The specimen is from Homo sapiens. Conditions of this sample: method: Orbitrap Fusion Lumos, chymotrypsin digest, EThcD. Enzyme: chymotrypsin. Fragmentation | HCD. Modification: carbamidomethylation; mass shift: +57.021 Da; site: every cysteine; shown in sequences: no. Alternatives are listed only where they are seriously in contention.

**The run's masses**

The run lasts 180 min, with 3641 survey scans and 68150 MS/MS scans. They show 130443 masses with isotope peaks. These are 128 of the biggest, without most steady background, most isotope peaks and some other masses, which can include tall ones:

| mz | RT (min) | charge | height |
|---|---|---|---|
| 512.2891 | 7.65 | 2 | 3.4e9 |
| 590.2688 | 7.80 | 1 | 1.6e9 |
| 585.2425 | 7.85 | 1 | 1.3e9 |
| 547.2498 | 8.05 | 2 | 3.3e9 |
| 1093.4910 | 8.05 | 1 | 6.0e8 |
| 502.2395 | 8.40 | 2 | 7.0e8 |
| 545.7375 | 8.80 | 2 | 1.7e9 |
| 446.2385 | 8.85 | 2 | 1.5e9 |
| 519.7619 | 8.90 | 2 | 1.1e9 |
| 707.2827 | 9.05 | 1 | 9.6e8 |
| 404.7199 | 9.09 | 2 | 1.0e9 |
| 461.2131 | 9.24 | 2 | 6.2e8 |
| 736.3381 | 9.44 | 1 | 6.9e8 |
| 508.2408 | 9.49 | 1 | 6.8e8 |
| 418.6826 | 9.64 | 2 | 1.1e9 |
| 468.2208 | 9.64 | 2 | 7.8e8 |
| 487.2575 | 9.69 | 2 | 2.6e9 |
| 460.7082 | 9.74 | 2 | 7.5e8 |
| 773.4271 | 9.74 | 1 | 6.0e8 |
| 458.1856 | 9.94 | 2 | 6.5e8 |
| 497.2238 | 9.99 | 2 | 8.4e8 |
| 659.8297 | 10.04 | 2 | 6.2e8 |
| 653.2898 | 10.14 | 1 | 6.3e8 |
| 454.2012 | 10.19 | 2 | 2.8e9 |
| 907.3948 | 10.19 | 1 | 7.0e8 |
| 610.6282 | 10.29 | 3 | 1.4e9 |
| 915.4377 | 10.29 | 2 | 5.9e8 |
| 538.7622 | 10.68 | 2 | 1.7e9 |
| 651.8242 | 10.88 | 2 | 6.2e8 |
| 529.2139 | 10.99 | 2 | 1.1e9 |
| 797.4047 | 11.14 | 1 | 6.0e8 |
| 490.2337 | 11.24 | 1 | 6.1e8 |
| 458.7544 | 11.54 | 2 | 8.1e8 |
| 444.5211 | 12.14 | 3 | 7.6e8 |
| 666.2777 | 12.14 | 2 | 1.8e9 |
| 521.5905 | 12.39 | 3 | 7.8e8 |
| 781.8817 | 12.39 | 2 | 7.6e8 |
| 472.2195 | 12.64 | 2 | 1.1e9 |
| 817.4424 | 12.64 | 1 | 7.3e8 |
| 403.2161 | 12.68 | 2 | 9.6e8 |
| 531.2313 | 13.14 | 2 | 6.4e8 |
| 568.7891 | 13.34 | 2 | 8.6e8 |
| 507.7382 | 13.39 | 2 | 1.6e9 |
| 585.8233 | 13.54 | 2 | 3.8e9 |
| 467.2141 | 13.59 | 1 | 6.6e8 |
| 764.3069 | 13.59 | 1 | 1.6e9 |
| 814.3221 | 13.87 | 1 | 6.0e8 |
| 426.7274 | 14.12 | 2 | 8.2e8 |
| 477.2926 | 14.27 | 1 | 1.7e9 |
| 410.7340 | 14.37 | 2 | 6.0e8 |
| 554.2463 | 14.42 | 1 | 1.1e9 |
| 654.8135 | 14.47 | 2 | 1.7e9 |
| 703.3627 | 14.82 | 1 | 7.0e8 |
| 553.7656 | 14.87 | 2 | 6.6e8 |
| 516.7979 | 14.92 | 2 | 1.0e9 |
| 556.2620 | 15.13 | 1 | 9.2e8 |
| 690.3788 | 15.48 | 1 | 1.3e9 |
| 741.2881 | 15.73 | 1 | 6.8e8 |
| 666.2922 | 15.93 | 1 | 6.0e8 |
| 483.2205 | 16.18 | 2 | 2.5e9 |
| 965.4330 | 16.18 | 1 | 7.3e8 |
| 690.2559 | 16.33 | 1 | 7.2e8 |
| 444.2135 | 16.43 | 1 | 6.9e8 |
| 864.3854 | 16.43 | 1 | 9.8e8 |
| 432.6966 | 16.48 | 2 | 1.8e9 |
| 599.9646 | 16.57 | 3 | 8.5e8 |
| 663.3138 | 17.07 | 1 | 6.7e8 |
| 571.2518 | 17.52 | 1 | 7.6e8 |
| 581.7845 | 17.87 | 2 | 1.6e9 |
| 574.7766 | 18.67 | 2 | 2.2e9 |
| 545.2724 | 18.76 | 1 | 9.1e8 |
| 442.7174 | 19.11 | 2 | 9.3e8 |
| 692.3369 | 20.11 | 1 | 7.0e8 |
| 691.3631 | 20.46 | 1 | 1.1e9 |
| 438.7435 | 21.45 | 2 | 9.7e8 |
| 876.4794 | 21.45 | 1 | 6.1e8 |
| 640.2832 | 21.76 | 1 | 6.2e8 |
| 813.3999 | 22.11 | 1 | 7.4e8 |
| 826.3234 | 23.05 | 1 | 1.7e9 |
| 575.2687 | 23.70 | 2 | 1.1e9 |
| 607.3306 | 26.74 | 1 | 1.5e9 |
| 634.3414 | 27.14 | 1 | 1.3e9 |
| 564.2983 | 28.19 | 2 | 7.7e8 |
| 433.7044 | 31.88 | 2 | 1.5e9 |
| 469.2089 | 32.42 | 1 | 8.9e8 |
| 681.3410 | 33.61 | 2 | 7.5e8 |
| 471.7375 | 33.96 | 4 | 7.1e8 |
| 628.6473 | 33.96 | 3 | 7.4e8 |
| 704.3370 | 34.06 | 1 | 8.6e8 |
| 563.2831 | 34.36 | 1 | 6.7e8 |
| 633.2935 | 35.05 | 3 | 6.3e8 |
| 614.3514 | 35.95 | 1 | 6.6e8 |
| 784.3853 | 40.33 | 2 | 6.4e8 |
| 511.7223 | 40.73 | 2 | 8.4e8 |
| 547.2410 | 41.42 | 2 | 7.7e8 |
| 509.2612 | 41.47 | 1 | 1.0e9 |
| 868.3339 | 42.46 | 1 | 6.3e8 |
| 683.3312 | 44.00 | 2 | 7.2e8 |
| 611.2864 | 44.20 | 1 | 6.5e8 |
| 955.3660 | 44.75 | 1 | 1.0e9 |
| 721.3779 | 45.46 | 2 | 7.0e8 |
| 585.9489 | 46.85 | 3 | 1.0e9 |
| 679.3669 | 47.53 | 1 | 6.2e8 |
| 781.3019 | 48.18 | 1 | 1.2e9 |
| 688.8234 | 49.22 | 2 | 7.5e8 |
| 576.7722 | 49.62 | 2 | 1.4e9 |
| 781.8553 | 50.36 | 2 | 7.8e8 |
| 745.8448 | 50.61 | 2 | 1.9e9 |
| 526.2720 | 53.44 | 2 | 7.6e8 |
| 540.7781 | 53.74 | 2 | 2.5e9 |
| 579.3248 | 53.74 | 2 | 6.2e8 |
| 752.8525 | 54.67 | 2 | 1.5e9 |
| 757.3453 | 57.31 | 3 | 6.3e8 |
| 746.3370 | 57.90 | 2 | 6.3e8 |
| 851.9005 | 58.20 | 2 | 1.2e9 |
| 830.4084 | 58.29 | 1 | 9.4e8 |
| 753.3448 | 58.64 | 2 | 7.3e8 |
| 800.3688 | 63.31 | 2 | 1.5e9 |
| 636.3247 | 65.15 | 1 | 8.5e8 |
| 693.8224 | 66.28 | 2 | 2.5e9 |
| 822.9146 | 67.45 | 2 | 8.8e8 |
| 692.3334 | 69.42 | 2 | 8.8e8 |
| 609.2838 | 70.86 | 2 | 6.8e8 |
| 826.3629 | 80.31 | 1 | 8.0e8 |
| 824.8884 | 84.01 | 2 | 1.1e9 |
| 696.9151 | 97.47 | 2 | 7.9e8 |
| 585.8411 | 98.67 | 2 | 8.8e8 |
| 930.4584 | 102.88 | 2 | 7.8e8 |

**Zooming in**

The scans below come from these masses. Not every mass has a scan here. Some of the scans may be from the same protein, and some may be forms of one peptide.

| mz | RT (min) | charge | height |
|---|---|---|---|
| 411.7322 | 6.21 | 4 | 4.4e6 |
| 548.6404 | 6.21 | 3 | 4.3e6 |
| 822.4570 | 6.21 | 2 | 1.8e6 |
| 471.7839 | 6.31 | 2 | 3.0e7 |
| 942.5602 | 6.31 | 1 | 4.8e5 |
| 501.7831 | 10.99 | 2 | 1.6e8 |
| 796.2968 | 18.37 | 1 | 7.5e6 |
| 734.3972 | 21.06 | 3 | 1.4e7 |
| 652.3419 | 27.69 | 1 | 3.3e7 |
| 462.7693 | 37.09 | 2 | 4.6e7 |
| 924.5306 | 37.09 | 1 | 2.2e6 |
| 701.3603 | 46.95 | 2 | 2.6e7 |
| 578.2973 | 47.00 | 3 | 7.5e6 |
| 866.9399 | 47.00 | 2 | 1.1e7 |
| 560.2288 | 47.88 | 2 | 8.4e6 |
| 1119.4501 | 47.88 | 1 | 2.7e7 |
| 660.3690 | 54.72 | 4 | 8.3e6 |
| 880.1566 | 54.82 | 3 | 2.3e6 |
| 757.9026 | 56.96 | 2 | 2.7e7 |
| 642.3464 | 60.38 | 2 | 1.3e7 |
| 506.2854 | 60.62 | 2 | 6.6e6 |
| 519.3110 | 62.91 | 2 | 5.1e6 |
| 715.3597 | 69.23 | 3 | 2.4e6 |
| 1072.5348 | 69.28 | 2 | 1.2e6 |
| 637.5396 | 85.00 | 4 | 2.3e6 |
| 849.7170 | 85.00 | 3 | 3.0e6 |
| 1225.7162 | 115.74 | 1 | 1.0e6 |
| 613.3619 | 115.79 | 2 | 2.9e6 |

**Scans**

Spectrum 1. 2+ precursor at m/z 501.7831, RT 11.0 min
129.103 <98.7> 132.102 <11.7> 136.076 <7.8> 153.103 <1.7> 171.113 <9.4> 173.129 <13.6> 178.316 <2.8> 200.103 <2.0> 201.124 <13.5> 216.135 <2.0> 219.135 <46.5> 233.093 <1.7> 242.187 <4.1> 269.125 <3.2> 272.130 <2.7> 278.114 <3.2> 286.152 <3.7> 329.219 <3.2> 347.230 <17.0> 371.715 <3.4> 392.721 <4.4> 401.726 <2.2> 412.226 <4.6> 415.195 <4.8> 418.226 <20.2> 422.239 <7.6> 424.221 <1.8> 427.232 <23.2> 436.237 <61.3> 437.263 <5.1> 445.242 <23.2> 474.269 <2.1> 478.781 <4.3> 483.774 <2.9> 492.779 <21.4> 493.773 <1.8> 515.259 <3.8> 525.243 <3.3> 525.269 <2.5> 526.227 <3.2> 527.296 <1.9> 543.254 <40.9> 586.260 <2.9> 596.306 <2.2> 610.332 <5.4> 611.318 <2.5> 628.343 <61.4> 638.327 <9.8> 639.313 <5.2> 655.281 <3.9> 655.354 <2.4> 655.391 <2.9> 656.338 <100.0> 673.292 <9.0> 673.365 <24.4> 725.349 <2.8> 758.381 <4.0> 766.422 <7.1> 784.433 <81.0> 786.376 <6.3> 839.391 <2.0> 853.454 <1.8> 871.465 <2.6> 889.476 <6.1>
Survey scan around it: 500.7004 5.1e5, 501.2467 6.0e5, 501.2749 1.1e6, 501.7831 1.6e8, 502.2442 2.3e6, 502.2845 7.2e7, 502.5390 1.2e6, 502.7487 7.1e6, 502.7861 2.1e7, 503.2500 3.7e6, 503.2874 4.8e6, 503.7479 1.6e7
Peak identities:
y(1): 132.102
y(2)-H2O: 201.124
int(KS): 216.135
y(2): 219.135
int(IK): 242.187
b(2)-NH3: 269.125
b(4)^2: 272.130
b(2): 286.152
y(3)-H2O: 329.219
y(3): 347.230
b(6)^2: 392.721
b(3): 415.195
b(7)-H2O^2: 427.232
b(7)^2: 436.237
y(7)^2: 437.263
parent-H2O^2: 492.779
a(4): 515.259
b(4)-H2O: 525.243
b(4)-NH3: 526.227
int(REQI): 527.296
b(4): 543.254
a(5): 628.343
b(5)-H2O: 638.327
b(5)-NH3: 639.313
b(5): 656.338
b(6)-H2O: 766.422
b(6): 784.433
b(7)-H2O: 853.454
b(7): 871.465
Assignment: EREQIKSL
Confidence: firm
Other contenders: -
From: Keratin, type II cytoskeletal 1 (KRT1, P04264) (or a close relative), a common contaminant

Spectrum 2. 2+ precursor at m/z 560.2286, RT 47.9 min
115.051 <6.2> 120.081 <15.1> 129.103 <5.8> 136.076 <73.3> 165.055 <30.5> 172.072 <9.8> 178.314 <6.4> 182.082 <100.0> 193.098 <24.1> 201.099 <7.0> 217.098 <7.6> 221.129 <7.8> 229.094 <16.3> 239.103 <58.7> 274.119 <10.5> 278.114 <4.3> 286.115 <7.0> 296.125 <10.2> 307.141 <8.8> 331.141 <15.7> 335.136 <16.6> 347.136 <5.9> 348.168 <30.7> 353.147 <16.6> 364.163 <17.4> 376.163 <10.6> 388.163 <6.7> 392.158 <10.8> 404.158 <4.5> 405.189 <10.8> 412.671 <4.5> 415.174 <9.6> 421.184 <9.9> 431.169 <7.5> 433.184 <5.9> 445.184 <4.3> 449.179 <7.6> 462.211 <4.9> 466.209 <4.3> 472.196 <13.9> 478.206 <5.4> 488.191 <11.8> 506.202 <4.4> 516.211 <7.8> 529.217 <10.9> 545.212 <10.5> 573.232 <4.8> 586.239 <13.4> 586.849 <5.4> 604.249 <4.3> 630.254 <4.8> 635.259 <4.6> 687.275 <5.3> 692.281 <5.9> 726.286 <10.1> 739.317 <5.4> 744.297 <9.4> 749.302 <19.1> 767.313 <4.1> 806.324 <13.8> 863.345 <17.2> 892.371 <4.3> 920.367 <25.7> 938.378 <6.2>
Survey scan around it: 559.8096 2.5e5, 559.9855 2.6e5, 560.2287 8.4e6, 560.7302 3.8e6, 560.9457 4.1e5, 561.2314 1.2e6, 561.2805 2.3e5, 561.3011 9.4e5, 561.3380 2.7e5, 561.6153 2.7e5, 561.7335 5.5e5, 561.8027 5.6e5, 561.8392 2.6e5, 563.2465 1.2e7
Peak identities:
b(2): 115.051
imm. F: 120.081
imm. Y: 136.076
b(3): 172.072
y(1): 182.082
a(4): 201.099
b(4): 229.094
y(2): 239.103
y(3)-H2O: 278.114
y(3): 296.125
y(4)-H2O: 335.136
a(5): 348.168
y(4): 353.147
b(5): 376.163
a(6): 405.189
b(6)-H2O: 415.174
b(6): 433.184
b(7)-H2O: 472.196
y(5): 516.211
b(8)-H2O: 529.217
y(6): 573.232
b(9)-H2O: 586.239
b(9): 604.249
y(7): 630.254
y(8): 687.275
a(10): 739.317
y(9): 744.297
b(10)-H2O: 749.302
b(10): 767.313
b(11)-H2O: 806.324
b(12)-H2O: 863.345
b(13)-H2O: 920.367
b(13): 938.378
Assignment: GGGGFGGGGYGGGY
Confidence: firm
Other contenders: -
From: Keratin, type II cytoskeletal 1 (KRT1, P04264) (or a close relative), a common contaminant

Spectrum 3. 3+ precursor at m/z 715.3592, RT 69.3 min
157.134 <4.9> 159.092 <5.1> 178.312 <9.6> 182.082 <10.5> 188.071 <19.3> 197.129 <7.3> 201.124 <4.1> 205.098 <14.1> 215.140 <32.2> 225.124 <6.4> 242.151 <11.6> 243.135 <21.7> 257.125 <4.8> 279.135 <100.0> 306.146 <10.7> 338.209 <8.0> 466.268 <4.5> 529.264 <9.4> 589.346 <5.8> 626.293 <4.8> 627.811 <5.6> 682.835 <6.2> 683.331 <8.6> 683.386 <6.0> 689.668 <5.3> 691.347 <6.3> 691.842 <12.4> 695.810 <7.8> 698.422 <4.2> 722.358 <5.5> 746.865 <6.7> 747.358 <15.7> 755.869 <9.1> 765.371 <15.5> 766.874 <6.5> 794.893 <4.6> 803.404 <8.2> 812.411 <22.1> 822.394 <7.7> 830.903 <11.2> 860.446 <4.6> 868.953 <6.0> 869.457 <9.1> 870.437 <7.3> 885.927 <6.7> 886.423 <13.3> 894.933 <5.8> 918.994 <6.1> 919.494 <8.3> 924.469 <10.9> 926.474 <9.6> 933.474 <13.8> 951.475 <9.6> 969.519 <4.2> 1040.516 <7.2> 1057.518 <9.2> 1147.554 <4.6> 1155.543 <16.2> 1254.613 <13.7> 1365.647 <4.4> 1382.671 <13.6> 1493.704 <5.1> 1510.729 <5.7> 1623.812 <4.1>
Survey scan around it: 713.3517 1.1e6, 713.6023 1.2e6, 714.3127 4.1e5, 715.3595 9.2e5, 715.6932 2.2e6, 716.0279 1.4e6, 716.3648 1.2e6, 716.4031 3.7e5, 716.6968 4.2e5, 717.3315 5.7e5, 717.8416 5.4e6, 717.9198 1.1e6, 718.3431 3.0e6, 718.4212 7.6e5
Peak identities:
y(1): 182.082
a(2): 215.140
b(2)-H2O: 225.124
int(LQ): 242.151
b(2): 243.135
int(QQ): 257.125
y(2): 279.135
b(3)-H2O: 338.209
b(4)-H2O: 466.268
y(13)^2: 766.874
b(14)-H2O^2: 803.404
b(14)^2: 812.411
y(14)-NH3^2: 822.394
y(14)^2: 830.903
b(15)-NH3^2: 860.446
b(15)^2: 868.953
b(15)^2 M+1: 869.457
y(15)-H2O^2: 885.927
y(15)-NH3^2: 886.423
y(15)^2: 894.933
b(16)-H2O^2: 924.469
b(16)^2: 933.474
y(16)^2: 951.475
b(14): 1623.812
Assignment: ELLQQVDTSTRTHNLEPY
Confidence: good
Other contenders: -
From: Keratin, type II cytoskeletal 1 (KRT1, P04264) (or a close relative), a common contaminant

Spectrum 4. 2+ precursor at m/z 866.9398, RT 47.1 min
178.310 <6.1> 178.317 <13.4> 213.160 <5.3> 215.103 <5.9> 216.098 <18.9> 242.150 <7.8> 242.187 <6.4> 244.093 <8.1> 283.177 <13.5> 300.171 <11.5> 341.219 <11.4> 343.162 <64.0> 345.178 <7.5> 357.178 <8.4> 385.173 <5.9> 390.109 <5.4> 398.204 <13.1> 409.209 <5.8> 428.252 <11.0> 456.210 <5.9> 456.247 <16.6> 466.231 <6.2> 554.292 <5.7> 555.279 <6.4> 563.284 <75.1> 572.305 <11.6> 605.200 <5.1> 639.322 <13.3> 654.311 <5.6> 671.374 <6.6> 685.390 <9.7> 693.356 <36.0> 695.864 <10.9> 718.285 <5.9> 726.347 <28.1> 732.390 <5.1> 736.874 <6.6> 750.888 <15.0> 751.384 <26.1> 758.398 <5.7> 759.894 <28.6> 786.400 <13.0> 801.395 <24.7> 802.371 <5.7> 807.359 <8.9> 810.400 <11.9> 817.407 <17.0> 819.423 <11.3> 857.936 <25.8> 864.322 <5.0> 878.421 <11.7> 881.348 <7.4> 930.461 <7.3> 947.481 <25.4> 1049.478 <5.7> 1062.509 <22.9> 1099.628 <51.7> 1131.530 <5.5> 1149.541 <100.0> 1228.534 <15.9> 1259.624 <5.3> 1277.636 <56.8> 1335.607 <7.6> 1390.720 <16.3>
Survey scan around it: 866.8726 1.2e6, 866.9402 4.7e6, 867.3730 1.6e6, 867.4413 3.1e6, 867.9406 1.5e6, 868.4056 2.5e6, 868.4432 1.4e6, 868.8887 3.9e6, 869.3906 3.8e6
Peak identities:
b(2): 215.103
int(QS): 216.098
int(QL): 242.150
int(LK): 242.187
int(DQ): 244.093
b(3): 343.162
int(DQL): 357.178
a(4): 428.252
b(4): 456.247
y(11)^2: 639.322
b(6): 671.374
b(12)^2: 693.356
y(12)^2: 695.864
y(6): 732.390
b(13)^2: 736.874
y(13)-H2O^2: 750.888
y(13)-NH3^2: 751.384
y(13)^2: 759.894
b(7): 786.400
b(14)^2: 801.395
y(14)^2: 817.407
y(7): 819.423
parent-H2O^2: 857.936
y(8)-NH3: 930.461
y(8): 947.481
y(9): 1062.509
y(10)-H2O: 1131.530
y(10): 1149.541
y(11)-H2O: 1259.624
y(11): 1277.636
y(12): 1390.720
Assignment: VDQLKSDQSRLDSEL
Confidence: firm
Other contenders: -
From: Keratin, type II cytoskeletal 1 (KRT1, P04264) (or a close relative), a common contaminant

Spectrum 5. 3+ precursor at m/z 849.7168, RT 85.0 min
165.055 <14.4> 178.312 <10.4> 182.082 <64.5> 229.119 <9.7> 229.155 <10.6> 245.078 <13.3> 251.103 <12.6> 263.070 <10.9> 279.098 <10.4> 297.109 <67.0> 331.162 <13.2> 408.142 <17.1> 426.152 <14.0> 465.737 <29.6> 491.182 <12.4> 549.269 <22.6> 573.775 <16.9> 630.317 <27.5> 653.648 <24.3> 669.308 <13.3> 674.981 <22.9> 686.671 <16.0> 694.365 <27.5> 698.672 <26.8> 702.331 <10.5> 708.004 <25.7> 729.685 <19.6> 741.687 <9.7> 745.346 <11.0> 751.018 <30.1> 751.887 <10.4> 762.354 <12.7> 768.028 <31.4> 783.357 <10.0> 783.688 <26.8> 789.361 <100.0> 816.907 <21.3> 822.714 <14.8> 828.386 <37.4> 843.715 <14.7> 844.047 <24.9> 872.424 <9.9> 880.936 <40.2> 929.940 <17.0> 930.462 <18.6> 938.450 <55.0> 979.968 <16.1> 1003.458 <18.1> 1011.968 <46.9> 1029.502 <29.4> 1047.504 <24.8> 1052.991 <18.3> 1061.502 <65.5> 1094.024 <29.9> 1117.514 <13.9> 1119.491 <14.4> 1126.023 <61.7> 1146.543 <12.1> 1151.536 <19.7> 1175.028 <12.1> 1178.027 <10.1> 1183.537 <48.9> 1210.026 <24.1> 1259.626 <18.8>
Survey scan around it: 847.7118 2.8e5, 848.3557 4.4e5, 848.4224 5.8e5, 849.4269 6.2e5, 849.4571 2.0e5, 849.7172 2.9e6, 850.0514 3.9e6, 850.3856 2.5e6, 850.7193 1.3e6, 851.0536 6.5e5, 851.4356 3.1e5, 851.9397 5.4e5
Peak identities:
y(1): 182.082
int(LD): 229.119
int(ED): 245.078
int(DM(+15.99)): 263.070
y(2)-H2O: 279.098
y(2): 297.109
b(3): 331.162
y(3)-H2O: 408.142
y(3): 426.152
b(8)^2: 465.737
int(DM(+15.99)VE): 491.182
b(10)^2: 573.775
b(11)^2: 630.317
b(12)^2: 694.365
b(14)^2: 816.907
parent-CH4SO^3: 828.386
parent-H2O^3: 843.715
parent-NH3^3: 844.047
b(15)-NH3^2: 872.424
b(15)^2: 880.936
b(16)-NH3^2: 929.940
b(8): 930.462
b(16)^2: 938.450
b(17)-NH3^2: 1003.458
b(17)^2: 1011.968
b(18)-NH3^2: 1052.991
b(18)^2: 1061.502
b(19)-NH3^2: 1117.514
b(19)^2: 1126.023
b(10): 1146.543
b(20)-NH3^2: 1175.028
y(20)-CH4SO^2: 1178.027
b(20)^2: 1183.537
y(20)^2: 1210.026
b(11): 1259.626
Assignment: KSDQSRLDSELKNMQDM(+15.99)VEDY
Confidence: firm
Other contenders: -
From: Keratin, type II cytoskeletal 1 (KRT1, P04264) (or a close relative), a common contaminant

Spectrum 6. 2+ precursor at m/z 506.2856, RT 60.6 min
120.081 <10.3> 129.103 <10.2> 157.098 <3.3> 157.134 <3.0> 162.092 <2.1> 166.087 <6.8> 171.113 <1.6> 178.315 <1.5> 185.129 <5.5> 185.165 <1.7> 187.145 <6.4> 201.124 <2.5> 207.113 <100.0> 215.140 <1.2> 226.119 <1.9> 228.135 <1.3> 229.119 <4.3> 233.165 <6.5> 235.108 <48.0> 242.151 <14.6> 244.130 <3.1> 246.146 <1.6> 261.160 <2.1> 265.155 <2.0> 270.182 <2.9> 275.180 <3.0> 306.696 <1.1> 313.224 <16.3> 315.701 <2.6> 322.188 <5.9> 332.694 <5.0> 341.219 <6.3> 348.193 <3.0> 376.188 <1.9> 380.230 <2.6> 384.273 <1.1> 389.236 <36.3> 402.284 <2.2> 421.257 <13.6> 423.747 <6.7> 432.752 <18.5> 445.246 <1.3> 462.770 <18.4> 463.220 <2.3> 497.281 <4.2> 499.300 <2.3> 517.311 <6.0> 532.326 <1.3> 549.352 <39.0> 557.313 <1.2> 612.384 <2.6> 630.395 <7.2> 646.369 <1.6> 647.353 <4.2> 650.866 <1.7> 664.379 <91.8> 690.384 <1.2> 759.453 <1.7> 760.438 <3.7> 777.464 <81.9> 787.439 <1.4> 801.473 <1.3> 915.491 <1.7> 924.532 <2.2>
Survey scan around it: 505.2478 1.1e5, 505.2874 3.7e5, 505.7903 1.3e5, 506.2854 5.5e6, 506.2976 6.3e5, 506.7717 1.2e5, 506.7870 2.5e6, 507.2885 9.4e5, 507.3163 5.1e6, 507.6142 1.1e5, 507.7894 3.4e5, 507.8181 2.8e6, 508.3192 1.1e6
Peak identities:
imm. F: 120.081
y(1): 166.087
int(ID-CO): 201.124
a(2): 207.113
int(ID): 229.119
int(FI-CO): 233.165
b(2): 235.108
int(DK): 244.130
int(FI): 261.160
y(4)^2: 275.180
y(2): 322.188
y(5)^2: 332.694
b(3): 348.193
int(FID): 376.188
y(6)-H2O^2: 380.230
int(KVR): 384.273
y(6)^2: 389.236
y(3): 421.257
b(7)^2: 423.747
y(7)^2: 462.770
b(4): 463.220
parent-H2O^2: 497.281
int(DKVR): 499.300
y(4)-NH3: 532.326
y(4): 549.352
y(5)-H2O: 646.369
y(5)-NH3: 647.353
y(5): 664.379
b(6): 690.384
y(6)-H2O: 759.453
y(6)-NH3: 760.438
y(6): 777.464
y(7): 924.532
Assignment: SFIDKVRF
Confidence: firm
Other contenders: -
From: Keratin, type II cytoskeletal 1 (KRT1, P04264) (or a close relative), a common contaminant

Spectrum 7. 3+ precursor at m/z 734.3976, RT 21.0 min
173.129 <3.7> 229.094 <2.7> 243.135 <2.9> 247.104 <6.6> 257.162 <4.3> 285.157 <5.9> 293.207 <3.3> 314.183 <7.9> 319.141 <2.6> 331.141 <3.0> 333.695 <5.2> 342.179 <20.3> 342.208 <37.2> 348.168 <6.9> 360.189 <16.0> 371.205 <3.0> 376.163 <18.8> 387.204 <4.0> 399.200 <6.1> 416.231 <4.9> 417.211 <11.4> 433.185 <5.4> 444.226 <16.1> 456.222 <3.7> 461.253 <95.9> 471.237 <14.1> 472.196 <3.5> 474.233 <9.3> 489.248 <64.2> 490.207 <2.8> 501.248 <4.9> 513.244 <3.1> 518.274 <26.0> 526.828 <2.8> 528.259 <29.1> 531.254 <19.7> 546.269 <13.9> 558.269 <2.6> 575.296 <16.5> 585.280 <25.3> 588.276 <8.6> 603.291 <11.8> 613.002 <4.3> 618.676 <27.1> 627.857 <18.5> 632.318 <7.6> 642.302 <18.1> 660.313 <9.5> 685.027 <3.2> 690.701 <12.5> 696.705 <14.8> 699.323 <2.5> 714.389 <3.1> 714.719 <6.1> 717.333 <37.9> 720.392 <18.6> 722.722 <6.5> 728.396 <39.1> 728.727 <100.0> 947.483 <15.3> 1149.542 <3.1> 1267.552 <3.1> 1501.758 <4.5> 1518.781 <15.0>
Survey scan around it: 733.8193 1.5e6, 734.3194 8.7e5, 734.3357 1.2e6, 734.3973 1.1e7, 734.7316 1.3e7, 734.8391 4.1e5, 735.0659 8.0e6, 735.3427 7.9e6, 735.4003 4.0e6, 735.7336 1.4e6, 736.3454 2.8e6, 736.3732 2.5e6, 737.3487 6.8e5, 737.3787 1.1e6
Peak identities:
y(2)-H2O: 243.135
b(5)-NH3^2: 333.695
b(5)^2: 342.208
int(RVD): 371.205
b(8)^2: 526.828
b(10)^2: 627.857
parent-H2O^3: 728.396
parent-NH3^3: 728.727
y(8): 947.483
y(10): 1149.542
y(13)-NH3: 1501.758
y(13): 1518.781
Assignment: RRRVDQLKSDQSRLDSEL
Confidence: tentative
Other contenders: -
From: Keratin, type II cytoskeletal 1 (KRT1, P04264) (or a close relative), a common contaminant, if the peptide is right

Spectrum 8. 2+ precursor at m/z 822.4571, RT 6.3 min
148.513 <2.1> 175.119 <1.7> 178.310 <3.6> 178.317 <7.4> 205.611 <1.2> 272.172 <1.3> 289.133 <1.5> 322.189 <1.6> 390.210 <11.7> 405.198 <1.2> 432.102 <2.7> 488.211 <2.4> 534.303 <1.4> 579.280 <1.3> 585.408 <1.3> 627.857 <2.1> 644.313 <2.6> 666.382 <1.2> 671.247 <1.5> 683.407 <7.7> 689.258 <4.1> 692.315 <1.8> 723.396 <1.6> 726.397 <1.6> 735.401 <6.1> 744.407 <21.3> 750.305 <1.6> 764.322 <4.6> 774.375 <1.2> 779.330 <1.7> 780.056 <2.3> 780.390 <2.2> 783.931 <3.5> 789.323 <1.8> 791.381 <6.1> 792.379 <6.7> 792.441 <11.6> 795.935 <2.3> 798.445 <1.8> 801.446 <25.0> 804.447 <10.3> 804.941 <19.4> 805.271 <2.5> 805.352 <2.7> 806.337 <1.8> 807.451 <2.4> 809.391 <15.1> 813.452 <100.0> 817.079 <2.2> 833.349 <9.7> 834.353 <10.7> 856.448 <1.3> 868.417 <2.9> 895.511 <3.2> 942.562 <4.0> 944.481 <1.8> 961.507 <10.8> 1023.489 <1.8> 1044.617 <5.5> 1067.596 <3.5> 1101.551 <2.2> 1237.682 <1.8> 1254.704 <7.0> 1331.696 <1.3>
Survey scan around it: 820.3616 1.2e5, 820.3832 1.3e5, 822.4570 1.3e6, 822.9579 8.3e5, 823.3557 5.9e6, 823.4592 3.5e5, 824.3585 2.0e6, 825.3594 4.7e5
Peak identities:
y(1): 175.119
y(3): 390.210
y(4)-NH3: 488.211
b(10)^2: 627.857
b(5)-NH3: 666.382
b(5): 683.407
b(12)-H2O^2: 726.397
b(12)^2: 735.401
y(12)^2: 744.407
parent-H2O^2: 813.452
y(8)-NH3: 944.481
y(8): 961.507
b(10)-NH3: 1237.682
b(10): 1254.704
y(11): 1331.696
Assignment: RRRVDQLKSDQSR
Confidence: good
Other contenders: -
From: Keratin, type II cytoskeletal 1 (KRT1, P04264) (or a close relative), a common contaminant

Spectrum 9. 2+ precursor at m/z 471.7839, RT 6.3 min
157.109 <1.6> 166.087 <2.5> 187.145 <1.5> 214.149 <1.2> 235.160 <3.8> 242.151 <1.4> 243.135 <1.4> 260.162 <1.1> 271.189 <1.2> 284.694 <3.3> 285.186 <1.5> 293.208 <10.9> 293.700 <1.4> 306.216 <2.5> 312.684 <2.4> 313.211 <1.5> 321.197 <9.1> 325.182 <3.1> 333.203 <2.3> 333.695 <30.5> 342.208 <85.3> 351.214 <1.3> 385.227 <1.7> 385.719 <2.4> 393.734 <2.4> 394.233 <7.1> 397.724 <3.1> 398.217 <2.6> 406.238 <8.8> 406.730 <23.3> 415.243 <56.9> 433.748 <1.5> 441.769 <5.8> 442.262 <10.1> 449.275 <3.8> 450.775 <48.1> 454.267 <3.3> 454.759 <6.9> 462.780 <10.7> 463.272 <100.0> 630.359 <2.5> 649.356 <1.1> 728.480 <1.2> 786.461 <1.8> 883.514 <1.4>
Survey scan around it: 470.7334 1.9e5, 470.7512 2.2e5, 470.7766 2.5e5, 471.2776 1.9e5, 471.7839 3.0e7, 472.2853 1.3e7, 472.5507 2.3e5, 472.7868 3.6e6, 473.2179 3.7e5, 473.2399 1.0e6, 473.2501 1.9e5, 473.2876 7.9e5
Against scan 8, this peptide measures about 701.35 Da lighter. Shifted by that mass, divided by the ion's charge: that scan's y(8) to 260.162 (y(2) here), y(11) to 630.359 (y(5) here), y(12)^2 to 393.734 (y(6)^2 here).
Peak identities:
y(2)-H2O: 242.151
y(2)-NH3: 243.135
y(2): 260.162
b(4)^2: 284.694
b(2): 313.211
b(5)-H2O^2: 333.203
b(5)-NH3^2: 333.695
b(5)^2: 342.208
y(6)^2: 393.734
b(6)-NH3^2: 397.724
b(6)^2: 406.238
parent-H2O^2: 462.780
parent-NH3^2: 463.272
y(5): 630.359
y(6): 786.461
Assignment: RRRVDQL
Confidence: good
Other contenders: -
From: Keratin, type II cytoskeletal 1 (KRT1, P04264) (or a close relative), a common contaminant

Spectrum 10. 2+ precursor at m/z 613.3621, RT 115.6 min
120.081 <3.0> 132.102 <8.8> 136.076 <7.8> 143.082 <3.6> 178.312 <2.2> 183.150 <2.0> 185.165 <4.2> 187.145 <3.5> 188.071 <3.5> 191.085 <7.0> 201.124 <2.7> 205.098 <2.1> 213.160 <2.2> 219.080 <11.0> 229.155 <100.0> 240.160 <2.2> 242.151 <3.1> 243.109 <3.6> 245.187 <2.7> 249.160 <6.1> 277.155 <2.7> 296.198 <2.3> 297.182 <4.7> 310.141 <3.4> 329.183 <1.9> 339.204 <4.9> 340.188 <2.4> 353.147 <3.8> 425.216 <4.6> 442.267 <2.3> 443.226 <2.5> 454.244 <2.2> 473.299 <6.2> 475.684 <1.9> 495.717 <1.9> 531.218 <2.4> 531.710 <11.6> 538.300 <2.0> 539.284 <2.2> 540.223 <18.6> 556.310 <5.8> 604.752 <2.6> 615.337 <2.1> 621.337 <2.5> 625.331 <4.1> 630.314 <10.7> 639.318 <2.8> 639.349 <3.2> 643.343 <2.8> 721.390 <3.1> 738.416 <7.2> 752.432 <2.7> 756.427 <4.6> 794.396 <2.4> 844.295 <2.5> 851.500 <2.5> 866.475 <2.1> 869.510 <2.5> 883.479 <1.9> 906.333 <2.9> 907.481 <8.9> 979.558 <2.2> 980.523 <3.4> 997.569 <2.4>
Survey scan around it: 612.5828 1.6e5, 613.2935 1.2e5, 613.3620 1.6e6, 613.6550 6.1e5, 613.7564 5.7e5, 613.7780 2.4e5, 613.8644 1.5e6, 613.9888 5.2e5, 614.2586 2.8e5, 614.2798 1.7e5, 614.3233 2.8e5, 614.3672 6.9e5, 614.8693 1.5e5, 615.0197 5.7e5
Peak identities:
y(1): 132.102
b(2): 201.124
y(2): 229.155
int(LQ): 242.151
int(NQ): 243.109
b(3)-H2O: 296.198
int(TIN): 329.183
y(3)-H2O: 339.204
y(3)-NH3: 340.188
int(QSLL): 442.267
int(INQS): 443.226
b(5)-H2O: 538.300
b(5)-NH3: 539.284
b(5): 556.310
b(6)-H2O: 625.331
b(6): 643.343
b(7)-H2O: 738.416
b(7): 756.427
b(8)-H2O: 851.500
b(8): 869.510
b(9)-H2O: 979.558
b(9): 997.569
Assignment: VTINQSLLQPL
Confidence: firm
Other contenders: -
From: Keratin, type II cytoskeletal 1 (KRT1, P04264) (or a close relative), a common contaminant

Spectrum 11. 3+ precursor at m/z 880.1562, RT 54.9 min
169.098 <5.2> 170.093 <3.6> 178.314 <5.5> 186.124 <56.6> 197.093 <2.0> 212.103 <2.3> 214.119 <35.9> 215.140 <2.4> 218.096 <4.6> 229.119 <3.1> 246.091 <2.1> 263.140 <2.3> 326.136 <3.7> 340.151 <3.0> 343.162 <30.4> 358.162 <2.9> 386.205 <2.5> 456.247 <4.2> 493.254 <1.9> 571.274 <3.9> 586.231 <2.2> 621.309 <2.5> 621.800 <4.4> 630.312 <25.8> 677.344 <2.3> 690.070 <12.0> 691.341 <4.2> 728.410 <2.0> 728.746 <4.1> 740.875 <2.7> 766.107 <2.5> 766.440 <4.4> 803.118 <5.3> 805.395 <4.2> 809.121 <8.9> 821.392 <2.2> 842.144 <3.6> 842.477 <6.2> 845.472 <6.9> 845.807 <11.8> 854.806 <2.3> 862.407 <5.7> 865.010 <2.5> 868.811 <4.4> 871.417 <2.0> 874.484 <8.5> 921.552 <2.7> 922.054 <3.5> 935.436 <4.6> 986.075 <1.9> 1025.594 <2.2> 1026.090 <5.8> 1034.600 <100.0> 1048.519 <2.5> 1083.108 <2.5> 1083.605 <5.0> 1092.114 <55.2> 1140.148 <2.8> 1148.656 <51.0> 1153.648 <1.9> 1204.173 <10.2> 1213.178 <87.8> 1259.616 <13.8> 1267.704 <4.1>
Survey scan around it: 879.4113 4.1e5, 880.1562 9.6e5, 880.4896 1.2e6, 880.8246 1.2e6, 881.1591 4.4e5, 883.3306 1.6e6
Peak identities:
a(2): 186.124
b(2)-NH3: 197.093
b(2): 214.119
int(VE): 229.119
b(3)-NH3: 326.136
int(EID-H2O): 340.151
b(3): 343.162
int(EID): 358.162
b(4): 456.247
b(5): 571.274
y(19)^3: 766.107
y(19)^3 M+1: 766.440
y(20)^3: 809.121
y(21)^3: 842.144
y(21)^3 M+1: 842.477
y(14)^2: 865.010
parent-NH3^3: 874.484
y(15)^2: 921.552
y(15)^2 M+1: 922.054
y(16)^2: 986.075
y(17)-H2O^2: 1025.594
y(17)-NH3^2: 1026.090
y(17)^2: 1034.600
y(18)-H2O^2: 1083.108
y(18)-NH3^2: 1083.605
y(18)^2: 1092.114
y(19)-NH3^2: 1140.148
y(19)^2: 1148.656
y(20)-H2O^2: 1204.173
y(20)^2: 1213.178
Assignment: NVEIDPEIQKVKSREREQIKSL
Confidence: good
Other contenders: -
From: Keratin, type II cytoskeletal 1 (KRT1, P04264) (or a close relative), a common contaminant

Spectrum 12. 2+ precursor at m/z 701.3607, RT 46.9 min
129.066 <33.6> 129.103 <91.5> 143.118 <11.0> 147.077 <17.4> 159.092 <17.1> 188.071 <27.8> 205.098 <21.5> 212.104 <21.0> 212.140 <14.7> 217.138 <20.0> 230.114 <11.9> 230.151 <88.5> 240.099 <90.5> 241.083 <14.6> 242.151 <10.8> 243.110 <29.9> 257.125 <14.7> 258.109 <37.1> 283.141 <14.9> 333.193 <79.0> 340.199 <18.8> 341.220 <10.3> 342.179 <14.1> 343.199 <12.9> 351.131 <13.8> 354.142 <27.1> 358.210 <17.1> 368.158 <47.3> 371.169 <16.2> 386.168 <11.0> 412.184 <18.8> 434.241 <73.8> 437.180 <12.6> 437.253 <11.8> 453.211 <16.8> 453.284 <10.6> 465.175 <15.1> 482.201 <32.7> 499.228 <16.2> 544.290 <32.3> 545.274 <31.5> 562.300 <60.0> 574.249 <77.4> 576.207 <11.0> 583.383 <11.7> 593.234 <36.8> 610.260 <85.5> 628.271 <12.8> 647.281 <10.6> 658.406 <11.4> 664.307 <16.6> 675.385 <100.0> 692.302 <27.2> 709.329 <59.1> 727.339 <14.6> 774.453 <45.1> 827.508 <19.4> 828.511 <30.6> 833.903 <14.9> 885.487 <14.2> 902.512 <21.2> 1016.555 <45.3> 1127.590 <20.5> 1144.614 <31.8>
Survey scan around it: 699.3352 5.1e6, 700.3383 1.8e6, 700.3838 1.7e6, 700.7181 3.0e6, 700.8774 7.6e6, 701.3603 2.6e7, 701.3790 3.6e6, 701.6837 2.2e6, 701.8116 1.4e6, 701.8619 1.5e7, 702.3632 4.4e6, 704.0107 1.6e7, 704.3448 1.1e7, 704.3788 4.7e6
Peak identities:
imm. W: 159.092
y(1): 205.098
int(TK-H2O): 212.140
a(2): 230.114
int(TK): 230.151
b(2)-H2O: 240.099
b(2)-NH3: 241.083
int(LQ): 242.151
int(QN): 243.110
int(QQ): 257.125
b(2): 258.109
y(2): 333.193
int(QTK-H2O): 340.199
int(QVL): 341.220
int(NQV): 342.179
int(LQT): 343.199
int(QTK): 358.210
b(3)-H2O: 368.158
int(QQN): 371.169
b(3): 386.168
y(3): 434.241
b(4)-H2O: 482.201
int(QQNQ): 499.228
y(4)-H2O: 544.290
y(4)-NH3: 545.274
y(4): 562.300
b(5)-H2O: 610.260
b(5): 628.271
y(5): 675.385
b(6)-H2O: 709.329
b(6): 727.339
y(6): 774.453
y(7)-NH3: 885.487
y(7): 902.512
y(8): 1016.555
y(9)-NH3: 1127.590
y(9): 1144.614
Assignment: EQQNQVLQTKW
Confidence: firm
Other contenders: -
From: Keratin, type II cytoskeletal 1 (KRT1, P04264) (or a close relative), a common contaminant

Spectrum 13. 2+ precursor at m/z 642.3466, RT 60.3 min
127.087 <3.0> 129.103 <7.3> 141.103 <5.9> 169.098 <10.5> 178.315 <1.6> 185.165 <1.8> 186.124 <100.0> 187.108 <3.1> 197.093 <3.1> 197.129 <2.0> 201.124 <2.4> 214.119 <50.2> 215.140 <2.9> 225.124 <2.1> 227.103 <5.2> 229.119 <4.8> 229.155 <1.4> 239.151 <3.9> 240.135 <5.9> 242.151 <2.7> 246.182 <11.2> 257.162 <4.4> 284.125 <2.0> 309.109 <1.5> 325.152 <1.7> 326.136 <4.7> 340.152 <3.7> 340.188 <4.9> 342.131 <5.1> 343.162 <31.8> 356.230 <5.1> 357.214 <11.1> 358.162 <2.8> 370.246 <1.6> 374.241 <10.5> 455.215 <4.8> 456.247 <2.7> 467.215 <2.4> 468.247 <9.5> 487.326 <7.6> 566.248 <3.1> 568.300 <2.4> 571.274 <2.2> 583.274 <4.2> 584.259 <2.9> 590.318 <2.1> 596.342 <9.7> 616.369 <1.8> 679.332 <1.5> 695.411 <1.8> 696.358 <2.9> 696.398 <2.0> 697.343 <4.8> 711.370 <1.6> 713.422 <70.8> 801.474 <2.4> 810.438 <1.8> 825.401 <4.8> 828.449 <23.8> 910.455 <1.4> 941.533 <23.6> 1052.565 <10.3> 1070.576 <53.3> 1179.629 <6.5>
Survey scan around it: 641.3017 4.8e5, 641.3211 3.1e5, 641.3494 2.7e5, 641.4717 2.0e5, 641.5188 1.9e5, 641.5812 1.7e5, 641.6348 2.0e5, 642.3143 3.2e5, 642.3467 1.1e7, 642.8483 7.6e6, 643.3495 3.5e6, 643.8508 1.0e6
Peak identities:
a(2): 186.124
b(2)-NH3: 197.093
int(VE-CO): 201.124
b(2): 214.119
int(PE): 227.103
int(VE): 229.119
y(2)-NH3: 229.155
int(IQ): 242.151
y(2): 246.182
int(QK): 257.162
b(3)-H2O: 325.152
b(3)-NH3: 326.136
int(ELD-H2O): 340.152
int(PEI): 340.188
int(DPE): 342.131
b(3): 343.162
y(3)-H2O: 356.230
y(6)^2: 357.214
int(ELD): 358.162
int(IQK): 370.246
y(3): 374.241
int(ELDP): 455.215
b(4): 456.247
int(PEIQ): 468.247
y(4): 487.326
b(5): 571.274
int(PEIQK): 596.342
y(5): 616.369
y(6)-H2O: 695.411
y(6)-NH3: 696.398
y(6): 713.422
y(7)-H2O: 810.438
y(7): 828.449
b(8): 910.455
y(8): 941.533
y(9)-H2O: 1052.565
y(9): 1070.576
Assignment: NVELDPEIQKV
Confidence: tentative
Other contenders: NVEIDPEIQKV, tentative
Leucine and isoleucine cannot be told apart here.
From: Keratin, type II cytoskeletal 1 (KRT1, P04264) (or a close relative), a common contaminant

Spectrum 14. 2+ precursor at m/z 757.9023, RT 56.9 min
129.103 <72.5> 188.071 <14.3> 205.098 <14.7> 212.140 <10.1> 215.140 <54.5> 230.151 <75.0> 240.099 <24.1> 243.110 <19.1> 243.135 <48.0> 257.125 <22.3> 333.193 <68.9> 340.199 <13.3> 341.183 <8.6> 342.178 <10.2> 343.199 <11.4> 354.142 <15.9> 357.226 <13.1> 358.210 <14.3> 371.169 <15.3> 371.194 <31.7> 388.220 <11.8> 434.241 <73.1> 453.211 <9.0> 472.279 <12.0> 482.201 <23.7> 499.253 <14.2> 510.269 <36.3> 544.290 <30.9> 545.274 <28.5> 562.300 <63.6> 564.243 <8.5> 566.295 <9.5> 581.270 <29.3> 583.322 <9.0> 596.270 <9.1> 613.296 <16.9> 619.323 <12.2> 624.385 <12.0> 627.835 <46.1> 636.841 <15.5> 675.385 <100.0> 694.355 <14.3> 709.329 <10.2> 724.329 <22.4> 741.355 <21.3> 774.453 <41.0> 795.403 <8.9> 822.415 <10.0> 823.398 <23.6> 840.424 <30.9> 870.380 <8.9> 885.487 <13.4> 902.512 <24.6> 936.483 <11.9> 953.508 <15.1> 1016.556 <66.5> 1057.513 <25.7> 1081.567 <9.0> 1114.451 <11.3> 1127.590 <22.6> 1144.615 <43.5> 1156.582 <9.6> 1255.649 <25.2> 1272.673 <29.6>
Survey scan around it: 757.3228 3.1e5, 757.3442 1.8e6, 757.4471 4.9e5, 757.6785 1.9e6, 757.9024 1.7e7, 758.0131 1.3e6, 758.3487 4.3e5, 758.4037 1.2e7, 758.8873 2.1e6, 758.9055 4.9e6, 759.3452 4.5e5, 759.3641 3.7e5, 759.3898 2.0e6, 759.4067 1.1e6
Relative to scan 12, this peptide measures about 113.08 Da heavier. The peaks in common include scan 12's y(2), y(3), y(4), y(5), y(6), y(7), y(8) and y(9). Shifted by that mass: scan 12's b(2) to 371.194 (b(3) here), b(3) to 499.253 (b(4) here), b(5) to 741.355 (b(6) here), b(6) to 840.424 (b(7) here).
Peak identities:
y(1): 205.098
int(TK-H2O): 212.140
a(2): 215.140
int(TK): 230.151
int(QN): 243.110
b(2): 243.135
int(QQ): 257.125
y(2): 333.193
int(QTK-H2O): 340.199
int(NQV): 342.178
a(3): 343.199
int(QTK): 358.210
int(QQN): 371.169
b(3): 371.194
y(3): 434.241
b(4): 499.253
y(4)-H2O: 544.290
y(4)-NH3: 545.274
y(4): 562.300
b(5)-NH3: 596.270
b(5): 613.296
y(10)-H2O^2: 627.835
y(10)^2: 636.841
y(5): 675.385
b(6)-NH3: 724.329
b(6): 741.355
y(6): 774.453
b(7)-H2O: 822.415
b(7)-NH3: 823.398
b(7): 840.424
y(7)-NH3: 885.487
y(7): 902.512
b(8)-NH3: 936.483
b(8): 953.508
y(8): 1016.556
b(9): 1081.567
y(9)-NH3: 1127.590
y(9): 1144.615
y(10)-NH3: 1255.649
y(10): 1272.673
Assignment: LEQQNQVLQTKW
Confidence: firm
Other contenders: -
From: Keratin, type II cytoskeletal 1 (KRT1, P04264) (or a close relative), a common contaminant

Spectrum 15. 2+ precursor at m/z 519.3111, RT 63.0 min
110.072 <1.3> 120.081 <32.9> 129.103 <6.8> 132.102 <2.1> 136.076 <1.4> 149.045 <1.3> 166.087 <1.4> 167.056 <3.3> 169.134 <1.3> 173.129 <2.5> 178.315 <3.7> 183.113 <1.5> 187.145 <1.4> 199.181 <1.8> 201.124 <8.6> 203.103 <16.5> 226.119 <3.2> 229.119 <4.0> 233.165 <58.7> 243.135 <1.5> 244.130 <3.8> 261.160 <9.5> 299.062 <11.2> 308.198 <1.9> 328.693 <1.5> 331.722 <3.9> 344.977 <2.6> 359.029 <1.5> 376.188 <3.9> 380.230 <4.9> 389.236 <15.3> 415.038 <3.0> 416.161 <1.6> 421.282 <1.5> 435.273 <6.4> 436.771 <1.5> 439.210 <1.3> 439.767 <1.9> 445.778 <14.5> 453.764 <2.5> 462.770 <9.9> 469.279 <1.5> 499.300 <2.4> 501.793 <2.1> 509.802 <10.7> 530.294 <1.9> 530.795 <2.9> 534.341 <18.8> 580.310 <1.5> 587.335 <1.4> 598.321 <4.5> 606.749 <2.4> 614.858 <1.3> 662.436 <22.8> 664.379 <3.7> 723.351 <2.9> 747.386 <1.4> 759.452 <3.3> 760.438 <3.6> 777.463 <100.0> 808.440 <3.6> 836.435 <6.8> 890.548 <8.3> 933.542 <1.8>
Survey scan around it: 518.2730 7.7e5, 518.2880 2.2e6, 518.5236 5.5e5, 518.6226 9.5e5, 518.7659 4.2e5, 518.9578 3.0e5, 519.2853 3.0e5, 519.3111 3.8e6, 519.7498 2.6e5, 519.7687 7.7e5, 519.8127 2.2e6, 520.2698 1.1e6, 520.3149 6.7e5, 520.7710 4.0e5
Peak identities:
imm. F: 120.081
y(1): 132.102
int(ID-CO): 201.124
int(ID): 229.119
a(2): 233.165
b(4)-NH3^2: 244.130
b(2): 261.160
y(5)^2: 331.722
b(3): 376.188
b(6)^2: 380.230
y(6)^2: 389.236
y(3): 435.273
y(7)-H2O^2: 436.771
y(7)^2: 445.778
b(7)^2: 453.764
int(DKVR): 499.300
y(4): 534.341
y(5): 662.436
b(6): 759.452
y(6)-NH3: 760.438
y(6): 777.463
y(7): 890.548
Assignment: FIDKVRFL
Confidence: firm
Other contenders: -
From: Keratin, type II cytoskeletal 1 (KRT1, P04264) (or a close relative), a common contaminant

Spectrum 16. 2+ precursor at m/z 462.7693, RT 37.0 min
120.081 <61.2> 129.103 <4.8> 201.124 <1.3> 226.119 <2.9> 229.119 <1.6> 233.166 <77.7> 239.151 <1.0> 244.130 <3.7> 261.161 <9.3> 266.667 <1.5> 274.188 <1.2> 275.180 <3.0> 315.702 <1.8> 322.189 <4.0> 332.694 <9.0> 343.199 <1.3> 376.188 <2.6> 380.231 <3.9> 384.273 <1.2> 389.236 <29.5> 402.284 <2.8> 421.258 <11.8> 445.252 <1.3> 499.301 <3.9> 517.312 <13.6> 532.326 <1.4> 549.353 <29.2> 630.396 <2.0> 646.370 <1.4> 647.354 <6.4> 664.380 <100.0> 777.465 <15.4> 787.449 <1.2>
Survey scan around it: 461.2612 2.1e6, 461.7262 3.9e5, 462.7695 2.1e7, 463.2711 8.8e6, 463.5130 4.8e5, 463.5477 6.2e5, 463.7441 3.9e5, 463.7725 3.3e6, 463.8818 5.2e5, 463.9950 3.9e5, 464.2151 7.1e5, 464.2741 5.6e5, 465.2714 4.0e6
Against scan 6, this peptide measures about 87.03 Da lighter. The peaks in common include scan 6's y(2), y(3), y(4), y(4)^2, y(5), y(5)^2, y(6) and y(6)^2. Moved by the same mass, divided by the ion's charge: scan 6's b(3) to 261.161 (b(2) here), b(4) to 376.188 (b(3) here), b(7)^2 to 380.231 (b(6)^2 here).
Peak identities:
imm. F: 120.081
int(ID-CO): 201.124
int(ID): 229.119
a(2): 233.166
b(4)-NH3^2: 244.130
b(2): 261.161
y(4)-NH3^2: 266.667
y(4)^2: 275.180
y(2): 322.189
y(5)^2: 332.694
int(DKV): 343.199
b(3): 376.188
b(6)^2: 380.231
int(KVR): 384.273
y(6)^2: 389.236
y(3): 421.258
int(DKVR): 499.301
y(4)-NH3: 532.326
y(4): 549.353
y(5)-H2O: 646.370
y(5)-NH3: 647.354
y(5): 664.380
y(6): 777.465
Assignment: FIDKVRF
Confidence: firm
Other contenders: -
From: Keratin, type II cytoskeletal 1 (KRT1, P04264) (or a close relative), a common contaminant

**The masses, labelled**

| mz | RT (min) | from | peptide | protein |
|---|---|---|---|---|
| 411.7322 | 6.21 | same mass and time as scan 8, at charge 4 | RRRVDQLKSDQSR | KRT1 (or a close relative), a contaminant |
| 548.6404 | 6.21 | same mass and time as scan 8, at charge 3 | RRRVDQLKSDQSR | KRT1 (or a close relative), a contaminant |
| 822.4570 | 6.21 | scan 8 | RRRVDQLKSDQSR | KRT1 (or a close relative), a contaminant |
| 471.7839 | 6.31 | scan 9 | RRRVDQL | KRT1 (or a close relative), a contaminant |
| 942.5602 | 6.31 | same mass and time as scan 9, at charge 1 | RRRVDQL | KRT1 (or a close relative), a contaminant |
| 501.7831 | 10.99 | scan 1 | EREQIKSL | KRT1 (or a close relative), a contaminant |
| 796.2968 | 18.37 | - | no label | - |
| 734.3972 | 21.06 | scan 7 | RRRVDQLKSDQSRLDSEL (uncertain) | KRT1 (or a close relative), a contaminant, if the peptide is right |
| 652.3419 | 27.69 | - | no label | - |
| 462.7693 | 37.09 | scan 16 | FIDKVRF | KRT1 (or a close relative), a contaminant |
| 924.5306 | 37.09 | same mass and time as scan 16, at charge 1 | FIDKVRF | KRT1 (or a close relative), a contaminant |
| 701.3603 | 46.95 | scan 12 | EQQNQVLQTKW | KRT1 (or a close relative), a contaminant |
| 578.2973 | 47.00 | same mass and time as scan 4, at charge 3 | VDQLKSDQSRLDSEL | KRT1 (or a close relative), a contaminant |
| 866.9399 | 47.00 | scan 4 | VDQLKSDQSRLDSEL | KRT1 (or a close relative), a contaminant |
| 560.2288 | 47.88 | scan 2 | GGGGFGGGGYGGGY | KRT1 (or a close relative), a contaminant |
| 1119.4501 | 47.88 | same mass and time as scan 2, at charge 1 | GGGGFGGGGYGGGY | KRT1 (or a close relative), a contaminant |
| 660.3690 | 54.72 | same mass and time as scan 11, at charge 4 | NVEIDPEIQKVKSREREQIKSL | KRT1 (or a close relative), a contaminant |
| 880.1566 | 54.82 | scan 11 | NVEIDPEIQKVKSREREQIKSL | KRT1 (or a close relative), a contaminant |
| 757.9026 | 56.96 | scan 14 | LEQQNQVLQTKW | KRT1 (or a close relative), a contaminant |
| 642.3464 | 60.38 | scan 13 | NVELDPEIQKV (I or L uncertain) | KRT1 (or a close relative), a contaminant |
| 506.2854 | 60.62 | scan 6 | SFIDKVRF | KRT1 (or a close relative), a contaminant |
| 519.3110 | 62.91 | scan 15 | FIDKVRFL | KRT1 (or a close relative), a contaminant |
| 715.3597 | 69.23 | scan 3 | ELLQQVDTSTRTHNLEPY | KRT1 (or a close relative), a contaminant |
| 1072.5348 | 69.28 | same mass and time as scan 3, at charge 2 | ELLQQVDTSTRTHNLEPY | KRT1 (or a close relative), a contaminant |
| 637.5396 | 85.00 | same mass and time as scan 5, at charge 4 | KSDQSRLDSELKNMQDM(+15.99)VEDY | KRT1 (or a close relative), a contaminant |
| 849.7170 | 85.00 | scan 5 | KSDQSRLDSELKNMQDM(+15.99)VEDY | KRT1 (or a close relative), a contaminant |
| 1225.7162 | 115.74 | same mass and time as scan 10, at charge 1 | VTINQSLLQPL | KRT1 (or a close relative), a contaminant |
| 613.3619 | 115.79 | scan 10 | VTINQSLLQPL | KRT1 (or a close relative), a contaminant |

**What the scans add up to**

- Scans 1, 2, 3, 4, 5, 6, 8, 9, 10, 11, 12, 13, 14, 15 and 16: 15 peptides of Keratin, type II cytoskeletal 1 (KRT1, P04264), a common contaminant. These scans cover residues 130-143, 155-187, 193-230 and 239-266 of its 644 residues. 7 of the peptides could also come from a close relative. Scan 7 may belong here too.